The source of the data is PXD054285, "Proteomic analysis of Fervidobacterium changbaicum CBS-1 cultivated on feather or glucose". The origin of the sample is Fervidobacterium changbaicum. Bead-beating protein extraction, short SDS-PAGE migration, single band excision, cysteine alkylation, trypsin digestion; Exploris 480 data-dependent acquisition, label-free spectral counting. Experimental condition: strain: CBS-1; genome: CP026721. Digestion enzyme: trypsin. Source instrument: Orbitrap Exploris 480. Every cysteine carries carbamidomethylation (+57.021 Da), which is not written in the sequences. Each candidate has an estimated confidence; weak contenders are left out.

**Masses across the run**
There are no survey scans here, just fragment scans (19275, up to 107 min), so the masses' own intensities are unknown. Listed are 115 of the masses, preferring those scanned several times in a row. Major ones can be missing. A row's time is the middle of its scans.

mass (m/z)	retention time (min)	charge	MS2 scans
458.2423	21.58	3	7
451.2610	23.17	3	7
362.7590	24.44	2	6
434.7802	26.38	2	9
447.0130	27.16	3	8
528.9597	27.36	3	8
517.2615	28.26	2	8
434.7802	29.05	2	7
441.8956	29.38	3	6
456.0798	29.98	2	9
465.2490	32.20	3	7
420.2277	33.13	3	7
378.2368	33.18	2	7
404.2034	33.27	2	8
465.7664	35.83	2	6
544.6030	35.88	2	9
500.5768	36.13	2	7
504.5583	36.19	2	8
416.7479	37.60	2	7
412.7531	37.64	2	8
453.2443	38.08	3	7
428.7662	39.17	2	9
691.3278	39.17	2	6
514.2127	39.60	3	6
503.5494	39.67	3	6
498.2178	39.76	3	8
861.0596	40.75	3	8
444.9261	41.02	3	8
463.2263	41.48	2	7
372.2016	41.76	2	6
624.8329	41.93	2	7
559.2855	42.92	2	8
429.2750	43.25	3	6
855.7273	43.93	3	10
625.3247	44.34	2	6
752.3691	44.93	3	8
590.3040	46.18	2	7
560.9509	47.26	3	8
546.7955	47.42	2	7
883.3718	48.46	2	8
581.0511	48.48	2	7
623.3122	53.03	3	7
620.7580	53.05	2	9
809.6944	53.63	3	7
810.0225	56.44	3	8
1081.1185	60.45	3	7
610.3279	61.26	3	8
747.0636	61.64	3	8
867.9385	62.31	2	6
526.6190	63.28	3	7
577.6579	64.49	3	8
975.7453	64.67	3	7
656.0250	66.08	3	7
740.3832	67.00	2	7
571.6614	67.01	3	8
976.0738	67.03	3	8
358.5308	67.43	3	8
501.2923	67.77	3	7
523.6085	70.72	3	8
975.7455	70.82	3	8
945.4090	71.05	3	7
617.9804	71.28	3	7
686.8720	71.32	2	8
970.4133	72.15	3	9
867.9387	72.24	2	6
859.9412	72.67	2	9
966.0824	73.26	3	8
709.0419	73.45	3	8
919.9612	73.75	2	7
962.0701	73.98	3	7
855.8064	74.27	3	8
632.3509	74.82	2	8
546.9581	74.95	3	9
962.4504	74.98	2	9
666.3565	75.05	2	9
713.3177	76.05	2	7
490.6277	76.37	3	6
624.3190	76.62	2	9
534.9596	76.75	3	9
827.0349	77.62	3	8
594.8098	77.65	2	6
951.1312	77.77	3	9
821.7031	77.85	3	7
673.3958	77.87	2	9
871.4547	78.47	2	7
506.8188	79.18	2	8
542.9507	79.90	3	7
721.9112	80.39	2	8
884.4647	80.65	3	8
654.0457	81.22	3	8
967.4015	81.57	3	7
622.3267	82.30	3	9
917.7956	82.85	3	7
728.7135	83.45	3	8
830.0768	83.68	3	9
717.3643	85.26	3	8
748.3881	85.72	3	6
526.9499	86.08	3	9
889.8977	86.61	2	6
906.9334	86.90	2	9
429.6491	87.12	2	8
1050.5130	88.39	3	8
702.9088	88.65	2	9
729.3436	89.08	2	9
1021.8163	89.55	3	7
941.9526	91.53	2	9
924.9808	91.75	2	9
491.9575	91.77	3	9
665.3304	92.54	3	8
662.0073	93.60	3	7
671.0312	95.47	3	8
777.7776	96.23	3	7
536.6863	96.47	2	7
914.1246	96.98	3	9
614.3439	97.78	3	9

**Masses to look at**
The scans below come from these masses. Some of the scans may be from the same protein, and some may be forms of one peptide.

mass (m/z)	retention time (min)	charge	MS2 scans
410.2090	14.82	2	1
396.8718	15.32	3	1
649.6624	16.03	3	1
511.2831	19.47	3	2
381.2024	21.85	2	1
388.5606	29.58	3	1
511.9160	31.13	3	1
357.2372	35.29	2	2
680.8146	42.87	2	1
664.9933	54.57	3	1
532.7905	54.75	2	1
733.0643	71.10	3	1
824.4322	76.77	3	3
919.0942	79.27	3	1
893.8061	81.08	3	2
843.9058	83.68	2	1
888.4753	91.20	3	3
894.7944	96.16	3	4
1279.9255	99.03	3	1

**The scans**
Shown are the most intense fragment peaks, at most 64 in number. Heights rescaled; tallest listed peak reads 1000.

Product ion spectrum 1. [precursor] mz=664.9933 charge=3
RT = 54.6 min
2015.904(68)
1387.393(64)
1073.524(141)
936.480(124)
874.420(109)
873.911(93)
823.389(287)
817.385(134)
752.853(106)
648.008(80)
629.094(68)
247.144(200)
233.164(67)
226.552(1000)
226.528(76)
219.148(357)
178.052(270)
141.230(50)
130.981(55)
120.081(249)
Proposed sequence: VFIETNSEHLGAEEVYR
How sure: 0.90
Source protein: Transcriptional repressor (CBS1_01315, A0ABX5QQ24)
Annotated peaks: 823.389 is y7 | 936.480 is y8 +L | 1073.524 is y9 +H | 752.853 is y13(2+) | 817.385 is y14(2+) +E | 873.911 is y15(2+) +I | 247.144 is b2 +VF | 219.148 is a2 | 120.081 is immonium F | 874.420 is y15(2+) isotope

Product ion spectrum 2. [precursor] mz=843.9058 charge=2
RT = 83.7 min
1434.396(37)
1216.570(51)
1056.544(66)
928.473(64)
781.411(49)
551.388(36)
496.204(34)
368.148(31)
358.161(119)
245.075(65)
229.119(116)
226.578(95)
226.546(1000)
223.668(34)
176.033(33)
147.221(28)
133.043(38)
Proposed sequence: IDELCGAFGVDYLSK
How sure: 0.90
Annotated peaks: 781.411 is y7 | 928.473 is y8 +F | 1056.544 is y10 +GA | 1216.570 is y11 +C | 229.119 is b2 +ID | 358.161 is b3 +E | 133.043 is immonium C(cam)

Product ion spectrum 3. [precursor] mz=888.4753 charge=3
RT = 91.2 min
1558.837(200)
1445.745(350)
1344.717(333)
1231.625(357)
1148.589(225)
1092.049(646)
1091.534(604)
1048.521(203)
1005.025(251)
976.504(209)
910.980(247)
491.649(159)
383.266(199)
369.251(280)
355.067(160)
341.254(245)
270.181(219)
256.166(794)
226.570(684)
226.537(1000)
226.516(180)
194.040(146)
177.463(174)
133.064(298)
Proposed sequence: VGVLISSGMGGFLTLSEQNEVLREK
How sure: 0.90
Annotated peaks: 1231.625 is y10 | 1344.717 is y11 +L | 1445.745 is y12 +T | 1558.837 is y13 +L | 1091.534 is y20(2+) | 256.166 is b3 +VGV | 369.251 is b4 +L | 341.254 is a4 | 270.181 is internal GVL | 383.266 is internal GVLI

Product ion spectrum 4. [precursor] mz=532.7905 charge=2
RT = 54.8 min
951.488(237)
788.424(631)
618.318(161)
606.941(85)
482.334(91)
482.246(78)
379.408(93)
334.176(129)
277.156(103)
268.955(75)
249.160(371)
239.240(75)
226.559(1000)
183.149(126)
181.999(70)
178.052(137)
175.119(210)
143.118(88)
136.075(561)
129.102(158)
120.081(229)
Proposed sequence: IYGITNLDR
How sure: 0.99
Source protein: PLP-dependent aminotransferase family protein (CBS1_01045, A0ABX5QUP2)
Annotated peaks: 175.119 is y1 +R | 618.318 is y5 | 788.424 is y7 +GI | 951.488 is y8 +Y | 277.156 is b2 +IY | 334.176 is b3 +G | 249.160 is a2 | 136.075 is immonium Y

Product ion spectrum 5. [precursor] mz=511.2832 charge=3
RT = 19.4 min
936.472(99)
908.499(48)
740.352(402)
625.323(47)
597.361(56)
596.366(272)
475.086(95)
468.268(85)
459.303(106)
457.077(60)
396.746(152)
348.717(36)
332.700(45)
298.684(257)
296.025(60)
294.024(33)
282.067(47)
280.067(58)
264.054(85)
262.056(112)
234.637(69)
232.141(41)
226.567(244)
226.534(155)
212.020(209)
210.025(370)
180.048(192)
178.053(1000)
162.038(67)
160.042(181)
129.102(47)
Proposed sequence: RPEEIDPVHVGRK
How sure: 0.90
Annotated peaks: 459.303 is y4 | 596.366 is y5 +H | 298.684 is y5(2+) | 396.746 is y7(2+) +PV | 625.323 is b5 | 740.352 is b6 +D | 936.472 is b8 +PV | 129.102 is y1-H2O

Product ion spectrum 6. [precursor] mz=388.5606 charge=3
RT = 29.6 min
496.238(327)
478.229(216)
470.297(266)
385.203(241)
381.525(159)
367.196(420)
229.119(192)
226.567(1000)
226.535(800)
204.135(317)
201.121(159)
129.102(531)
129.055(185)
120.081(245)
Proposed sequence: LKEVVVEYGK
How sure: 0.90
Source protein: PLP-dependent aminotransferase family protein (CBS1_01045, A0ABX5QUP2)
Annotated peaks: 204.135 is y2 +GK | 367.196 is y3 +Y | 496.238 is y4 +E | 470.297 is b4 | 129.102 is y1-H2O | 478.229 is y4-H2O

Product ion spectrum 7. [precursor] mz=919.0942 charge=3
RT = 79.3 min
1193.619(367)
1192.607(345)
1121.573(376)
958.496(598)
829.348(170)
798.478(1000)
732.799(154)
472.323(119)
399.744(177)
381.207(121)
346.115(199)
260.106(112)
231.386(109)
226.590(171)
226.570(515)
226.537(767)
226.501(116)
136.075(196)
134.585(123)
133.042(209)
Proposed sequence: LENTECVLCGQCVAYCPTGALAIR
How sure: 0.60
Not ruled out: other, probability 0.40
Source protein: 4Fe-4S dicluster domain-containing protein (CBS1_01710, A0ABX5QQC3), if the peptide is right
Annotated peaks: 472.323 is y4 | 798.478 is y8 | 399.744 is y8(2+) | 1121.573 is y10 +YC | 1192.607 is y11 +A | 260.106 is internal CV | 346.115 is internal CGQ | 133.042 is immonium C(cam) | 136.075 is immonium Y | 1193.619 is y11 isotope

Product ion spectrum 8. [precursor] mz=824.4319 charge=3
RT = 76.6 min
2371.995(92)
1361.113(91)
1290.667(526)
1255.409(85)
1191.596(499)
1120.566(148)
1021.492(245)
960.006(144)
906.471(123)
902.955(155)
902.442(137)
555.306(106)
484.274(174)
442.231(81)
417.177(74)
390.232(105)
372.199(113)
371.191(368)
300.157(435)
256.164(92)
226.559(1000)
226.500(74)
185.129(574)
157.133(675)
Proposed sequence: AIADLAIANDNVVAVDCDLKGSVK
How sure: 0.99
Annotated peaks: 390.232 is y4 | 906.471 is y8 | 1021.492 is y9 +D | 1120.566 is y10 +V | 1191.596 is y11 +A | 1290.667 is y12 +V | 902.442 is y17(2+) | 185.129 is b2 +AI | 256.164 is b3 +A | 371.191 is b4 +D | 484.274 is b5 +L | 555.306 is b6 +A | 157.133 is a2

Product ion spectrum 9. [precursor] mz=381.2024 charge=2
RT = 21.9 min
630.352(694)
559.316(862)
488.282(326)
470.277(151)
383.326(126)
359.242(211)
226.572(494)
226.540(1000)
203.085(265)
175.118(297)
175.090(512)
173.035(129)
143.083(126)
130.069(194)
Proposed sequence: AMEAIAR
How sure: 0.80
Not ruled out: other, probability 0.20
Annotated peaks: 175.118 is y1 +R | 359.242 is y3 +IA | 559.316 is y5 +EA | 203.085 is b2 +AM | 175.090 is a2

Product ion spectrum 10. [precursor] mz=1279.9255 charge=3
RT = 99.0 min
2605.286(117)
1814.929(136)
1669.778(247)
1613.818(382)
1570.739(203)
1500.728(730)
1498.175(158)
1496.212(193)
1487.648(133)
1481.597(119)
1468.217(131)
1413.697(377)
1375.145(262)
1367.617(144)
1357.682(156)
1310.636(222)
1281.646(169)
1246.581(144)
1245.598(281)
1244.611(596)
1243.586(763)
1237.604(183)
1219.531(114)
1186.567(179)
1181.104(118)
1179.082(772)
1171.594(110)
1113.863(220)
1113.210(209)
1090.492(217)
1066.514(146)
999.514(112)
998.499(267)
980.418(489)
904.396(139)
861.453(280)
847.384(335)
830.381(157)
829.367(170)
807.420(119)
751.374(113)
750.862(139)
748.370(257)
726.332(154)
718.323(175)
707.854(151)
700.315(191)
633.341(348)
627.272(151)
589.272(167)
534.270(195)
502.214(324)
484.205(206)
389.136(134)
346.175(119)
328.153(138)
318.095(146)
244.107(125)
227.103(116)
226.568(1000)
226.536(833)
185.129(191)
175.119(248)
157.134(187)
Proposed sequence: LADSDPTFGWEFDPETSETVISGIGGMHLDVMVER
How sure: 0.99
Annotated peaks: 175.119 is y1 +R | 534.270 is y4 +MVE | 633.341 is y5 +V | 748.370 is y6 +D | 861.453 is y7 +L | 998.499 is y8 +H | 1186.567 is y10 +GM | 1243.586 is y11 +G | 1413.697 is y13 +GI | 1500.728 is y14 +S | 750.862 is y14(2+) | 1613.818 is y15 +I | 807.420 is y15(2+) | 1179.082 is y22(2+) | 1496.212 is y27(2+) | 185.129 is b2 +LA | 502.214 is b5 +DSD | 700.315 is b7 +PT | 847.384 is b8 +F | 904.396 is b9 +G | 1090.492 is b10 +W | 1219.531 is b11 +E | 1481.597 is b13 +FD | 484.205 is b5-H2O | 829.367 is b8-H2O | 157.134 is a2 | 227.103 is internal PE | 244.107 is internal GW | 318.095 is internal DSD | 328.153 is internal PET | 346.175 is internal PTF | 718.323 is internal PTFGWE

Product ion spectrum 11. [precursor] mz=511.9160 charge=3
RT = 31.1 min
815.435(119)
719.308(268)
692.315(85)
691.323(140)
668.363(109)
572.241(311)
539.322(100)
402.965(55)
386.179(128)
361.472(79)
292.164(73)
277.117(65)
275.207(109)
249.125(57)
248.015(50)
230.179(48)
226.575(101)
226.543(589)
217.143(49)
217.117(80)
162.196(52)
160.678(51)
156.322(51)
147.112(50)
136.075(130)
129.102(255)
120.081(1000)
Proposed sequence: RNDEGFFETYKK
How sure: 0.99
Annotated peaks: 147.112 is y1 +K | 275.207 is y2 +K | 539.322 is y4 +TY | 668.363 is y5 +E | 815.435 is y6 +F | 386.179 is b3 +RND | 572.241 is b5 +EG | 719.308 is b6 +F | 129.102 is y1-H2O | 249.125 is internal FE-CO | 277.117 is internal FE | 292.164 is internal YK | 120.081 is immonium F | 136.075 is immonium Y

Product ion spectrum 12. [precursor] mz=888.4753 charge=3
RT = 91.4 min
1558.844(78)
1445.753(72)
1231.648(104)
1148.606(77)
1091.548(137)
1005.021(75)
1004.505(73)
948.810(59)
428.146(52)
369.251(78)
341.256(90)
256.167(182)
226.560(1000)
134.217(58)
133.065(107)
The same precursor as scan 3 and at about the same time. Shared peaks include that scan's b3, b4, y10, y12, y13 and y20(2+).
Proposed sequence: VGVLISSGMGGFLTLSEQNEVLREK
How sure: 0.90
Annotated peaks: 1231.648 is y10 | 1445.753 is y12 +TL | 1558.844 is y13 +L | 1004.505 is y18(2+) | 1091.548 is y20(2+) +SS | 256.167 is b3 +VGV | 369.251 is b4 +L | 341.256 is a4

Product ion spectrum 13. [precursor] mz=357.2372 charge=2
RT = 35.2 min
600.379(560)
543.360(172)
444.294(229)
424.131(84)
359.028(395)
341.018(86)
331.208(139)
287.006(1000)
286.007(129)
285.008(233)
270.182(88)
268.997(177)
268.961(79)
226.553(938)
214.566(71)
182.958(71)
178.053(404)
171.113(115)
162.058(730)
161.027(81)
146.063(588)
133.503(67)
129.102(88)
Proposed sequence: IGVIVGR
How sure: 0.95
Source protein: PLP-dependent aminotransferase family protein (CBS1_01045, A0ABX5QUP2)
Annotated peaks: 331.208 is y3 +VGR | 444.294 is y4 +I | 543.360 is y5 +V | 600.379 is y6 +G | 171.113 is b2 +IG | 270.182 is b3 +V

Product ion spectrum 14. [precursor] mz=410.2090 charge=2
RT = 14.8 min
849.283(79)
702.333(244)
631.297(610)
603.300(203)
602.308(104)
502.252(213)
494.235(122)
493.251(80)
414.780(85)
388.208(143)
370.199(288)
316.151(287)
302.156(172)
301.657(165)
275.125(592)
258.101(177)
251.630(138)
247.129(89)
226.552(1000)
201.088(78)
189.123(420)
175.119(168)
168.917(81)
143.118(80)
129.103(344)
Proposed sequence: HHIGGEAV
How sure: 0.98
Source protein: Large ribosomal subunit protein uL16 (rplP, A0ABX5QRI1)
Annotated peaks: 189.123 is y2 +AV | 275.125 is b2 +HH | 388.208 is b3 +I | 502.252 is b5 +GG | 251.630 is b5(2+) | 631.297 is b6 +E | 316.151 is b6(2+) | 702.333 is b7 +A | 370.199 is b3-H2O | 247.129 is a2 | 603.300 is a6 | 201.088 is internal EA

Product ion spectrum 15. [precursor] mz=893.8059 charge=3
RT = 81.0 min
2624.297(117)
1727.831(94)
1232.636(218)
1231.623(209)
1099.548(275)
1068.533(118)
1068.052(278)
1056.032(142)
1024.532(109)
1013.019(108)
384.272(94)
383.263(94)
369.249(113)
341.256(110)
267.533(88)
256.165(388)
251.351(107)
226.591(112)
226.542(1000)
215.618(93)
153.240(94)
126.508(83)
Compared with scan 3, the neutral mass is about 15.99 Da heavier. Recurring here: scan 3's b3, b4 and y10. Shifted by that mass, divided by the ion's charge: scan 3's y20(2+) to 1099.548.
Proposed sequence: VGVLISSGM(ox)GGFLTLSEQNEVLREK
How sure: 0.60
Not ruled out: other, probability 0.40
Annotated peaks: 1231.623 is y10 | 1056.032 is y19(2+) | 1099.548 is y20(2+) +S | 256.165 is b3 +VGV | 369.249 is b4 +L | 341.256 is a4 | 383.263 is internal GVLI | 1232.636 is y10 isotope

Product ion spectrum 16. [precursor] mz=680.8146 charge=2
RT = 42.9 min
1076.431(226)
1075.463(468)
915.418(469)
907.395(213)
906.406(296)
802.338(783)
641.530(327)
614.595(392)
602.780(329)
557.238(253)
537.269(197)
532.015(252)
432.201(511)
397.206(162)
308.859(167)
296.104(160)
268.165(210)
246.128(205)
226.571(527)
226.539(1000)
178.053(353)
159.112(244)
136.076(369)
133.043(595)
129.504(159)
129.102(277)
Proposed sequence: VSVCLGTSCYSK
How sure: 0.90
Source protein: 4Fe-4S dicluster domain-containing protein (CBS1_01710, A0ABX5QQC3)
Annotated peaks: 397.206 is y3 +YSK | 557.238 is y4 +C | 802.338 is y7 +GTS | 915.418 is y8 +L | 1075.463 is y9 +C | 129.102 is y1-H2O | 268.165 is b3-H2O | 159.112 is a2 | 133.043 is immonium C(cam) | 136.076 is immonium Y

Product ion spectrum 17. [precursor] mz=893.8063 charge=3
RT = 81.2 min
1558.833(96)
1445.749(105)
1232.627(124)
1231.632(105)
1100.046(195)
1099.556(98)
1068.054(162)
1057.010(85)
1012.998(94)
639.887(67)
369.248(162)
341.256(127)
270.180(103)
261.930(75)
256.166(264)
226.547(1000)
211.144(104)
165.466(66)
Against scan 3, this peptide measures about 15.99 Da heavier. Recurring here: that scan's b3, b4, y10, y12 and y13.
Proposed sequence: VGVLISSGM(ox)GGFLTLSEQNEVLREK
How sure: 0.90
Annotated peaks: 1231.632 is y10 | 1445.749 is y12 +TL | 1558.833 is y13 +L | 1099.556 is y20(2+) | 256.166 is b3 +VGV | 369.248 is b4 +L | 341.256 is a4 | 270.180 is internal GVL | 1232.627 is y10 isotope

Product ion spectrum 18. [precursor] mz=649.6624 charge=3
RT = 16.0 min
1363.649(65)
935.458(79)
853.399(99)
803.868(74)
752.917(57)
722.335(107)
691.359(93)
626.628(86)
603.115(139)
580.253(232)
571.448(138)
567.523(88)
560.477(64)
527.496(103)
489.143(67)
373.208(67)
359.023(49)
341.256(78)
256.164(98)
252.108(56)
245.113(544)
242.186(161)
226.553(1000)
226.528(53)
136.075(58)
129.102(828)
Proposed sequence: LKVYAGENHPHEAQKPE
How sure: 0.90
Annotated peaks: 245.113 is y2 +PE | 373.208 is y3 +K | 935.458 is y8 | 722.335 is y13(2+) | 803.868 is y14(2+) +Y | 853.399 is y15(2+) +V | 242.186 is b2 +LK | 341.256 is b3 +V | 136.075 is immonium Y

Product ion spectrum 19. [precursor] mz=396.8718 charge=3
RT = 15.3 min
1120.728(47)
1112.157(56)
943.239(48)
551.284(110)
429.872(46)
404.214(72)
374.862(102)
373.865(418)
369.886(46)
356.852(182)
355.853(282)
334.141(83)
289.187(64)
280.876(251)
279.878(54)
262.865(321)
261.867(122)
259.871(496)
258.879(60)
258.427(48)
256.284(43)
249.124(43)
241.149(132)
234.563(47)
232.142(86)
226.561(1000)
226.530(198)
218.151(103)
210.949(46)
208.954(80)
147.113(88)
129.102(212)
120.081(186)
Proposed sequence: KHGSVEFDAAK
How sure: 0.90
Annotated peaks: 147.113 is y1 +K | 218.151 is y2 +A | 289.187 is y3 +A | 404.214 is y4 +D | 551.284 is y5 +F | 129.102 is y1-H2O | 120.081 is immonium F

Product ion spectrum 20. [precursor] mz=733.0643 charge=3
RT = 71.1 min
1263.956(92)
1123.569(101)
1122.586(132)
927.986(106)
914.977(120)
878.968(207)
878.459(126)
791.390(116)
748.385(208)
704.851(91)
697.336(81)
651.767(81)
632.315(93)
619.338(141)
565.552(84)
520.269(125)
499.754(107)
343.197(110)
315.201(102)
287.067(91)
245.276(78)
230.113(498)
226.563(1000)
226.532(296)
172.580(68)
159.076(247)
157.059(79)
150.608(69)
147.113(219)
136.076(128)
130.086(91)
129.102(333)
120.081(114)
Proposed sequence: TGAIVGVSYVKGDEEVVVFTK
How sure: 0.90
Annotated peaks: 147.113 is y1 +K | 878.459 is y16(2+) | 927.986 is y17(2+) +V | 159.076 is b2 +TG | 230.113 is b3 +A | 343.197 is b4 +I | 129.102 is y1-H2O | 130.086 is y1-NH3 | 748.385 is y13-NH3(2+) | 315.201 is a4 | 120.081 is immonium F | 136.076 is immonium Y | 878.968 is y16(2+) isotope

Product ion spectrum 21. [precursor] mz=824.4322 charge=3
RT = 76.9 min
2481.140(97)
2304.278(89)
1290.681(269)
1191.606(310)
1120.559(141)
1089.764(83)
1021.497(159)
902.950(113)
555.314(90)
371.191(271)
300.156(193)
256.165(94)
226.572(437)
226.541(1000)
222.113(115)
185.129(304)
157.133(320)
The same precursor as scan 8 and at about the same time. The peaks in common include scan 8's b2, b3, b4, b6, y9, y10, y11 and y12.
Proposed sequence: AIADLAIANDNVVAVDCDLKGSVK
How sure: 0.90
Annotated peaks: 1021.497 is y9 | 1120.559 is y10 +V | 1191.606 is y11 +A | 1290.681 is y12 +V | 185.129 is b2 +AI | 256.165 is b3 +A | 371.191 is b4 +D | 555.314 is b6 +LA | 157.133 is a2 | 300.156 is internal IAD

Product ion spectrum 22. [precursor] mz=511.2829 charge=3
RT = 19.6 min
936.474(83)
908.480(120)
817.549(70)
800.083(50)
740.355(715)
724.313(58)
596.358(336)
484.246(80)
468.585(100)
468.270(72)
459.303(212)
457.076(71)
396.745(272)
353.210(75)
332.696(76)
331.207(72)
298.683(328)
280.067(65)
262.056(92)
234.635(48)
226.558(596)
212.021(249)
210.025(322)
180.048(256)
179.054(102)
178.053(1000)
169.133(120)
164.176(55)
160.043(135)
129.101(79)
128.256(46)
The same precursor as scan 5 and at about the same time. The peaks in common include that scan's b6, b8, y4, y5, y5(2+) and y7(2+).
Proposed sequence: RPEEIDPVHVGRK
How sure: 0.90
Annotated peaks: 459.303 is y4 | 596.358 is y5 +H | 298.683 is y5(2+) | 396.745 is y7(2+) +PV | 740.355 is b6 | 936.474 is b8 +PV | 129.101 is y1-H2O | 908.480 is a8

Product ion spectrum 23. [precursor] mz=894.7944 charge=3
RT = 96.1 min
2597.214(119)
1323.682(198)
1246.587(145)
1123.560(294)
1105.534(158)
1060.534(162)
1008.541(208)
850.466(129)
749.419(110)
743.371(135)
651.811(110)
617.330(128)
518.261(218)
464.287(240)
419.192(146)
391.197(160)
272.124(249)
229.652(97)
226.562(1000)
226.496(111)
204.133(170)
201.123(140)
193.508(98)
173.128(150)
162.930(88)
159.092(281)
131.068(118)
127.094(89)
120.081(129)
Proposed sequence: VGDFVVKEGEWLSIDGTTGEVFLGK
How sure: 0.99
Annotated peaks: 204.133 is y2 +GK | 464.287 is y4 +FL | 749.419 is y7 +GEV | 850.466 is y8 +T | 1008.541 is y10 +GT | 1123.560 is y11 +D | 1323.682 is y13 +SI | 272.124 is b3 +VGD | 419.192 is b4 +F | 518.261 is b5 +V | 617.330 is b6 +V | 1060.534 is b10 | 391.197 is a4 | 173.128 is internal LS-CO | 201.123 is internal LS | 120.081 is immonium F | 159.092 is immonium W

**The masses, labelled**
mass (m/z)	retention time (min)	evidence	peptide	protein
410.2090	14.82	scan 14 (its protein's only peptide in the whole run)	HHIGGEAV	rplP (rests on one peptide)
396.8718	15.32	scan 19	KHGSVEFDAAK	-
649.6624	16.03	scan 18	LKVYAGENHPHEAQKPE	-
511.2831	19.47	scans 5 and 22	RPEEIDPVHVGRK	-
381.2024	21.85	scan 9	AMEAIAR (uncertain)	-
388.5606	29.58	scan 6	LKEVVVEYGK	PLP-dependent aminotransferase family protein (A0ABX5QUP2)
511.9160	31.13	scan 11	RNDEGFFETYKK	-
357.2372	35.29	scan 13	IGVIVGR	PLP-dependent aminotransferase family protein (A0ABX5QUP2)
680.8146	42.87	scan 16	VSVCLGTSCYSK	4Fe-4S dicluster domain-containing protein (A0ABX5QQC3)
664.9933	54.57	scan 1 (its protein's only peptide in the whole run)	VFIETNSEHLGAEEVYR	Transcriptional repressor (A0ABX5QQ24) (rests on one peptide)
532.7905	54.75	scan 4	IYGITNLDR	PLP-dependent aminotransferase family protein (A0ABX5QUP2)
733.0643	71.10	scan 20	TGAIVGVSYVKGDEEVVVFTK	-
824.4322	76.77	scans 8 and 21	AIADLAIANDNVVAVDCDLKGSVK	-
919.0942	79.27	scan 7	LENTECVLCGQCVAYCPTGALAIR (uncertain)	4Fe-4S dicluster domain-containing protein (A0ABX5QQC3), if the peptide is right
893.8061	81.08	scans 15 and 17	VGVLISSGM(ox)GGFLTLSEQNEVLREK	-
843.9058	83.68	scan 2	IDELCGAFGVDYLSK	-
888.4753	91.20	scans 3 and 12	VGVLISSGMGGFLTLSEQNEVLREK	-
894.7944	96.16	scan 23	VGDFVVKEGEWLSIDGTTGEVFLGK	-
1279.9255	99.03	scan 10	LADSDPTFGWEFDPETSETVISGIGGMHLDVMVER	-

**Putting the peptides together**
- Scans 4, 6 and 13: 3 peptides of PLP-dependent aminotransferase family protein (CBS1_01045, A0ABX5QUP2). These scans cover residues 87-95, 254-260 and 397-406 of its 411 residues.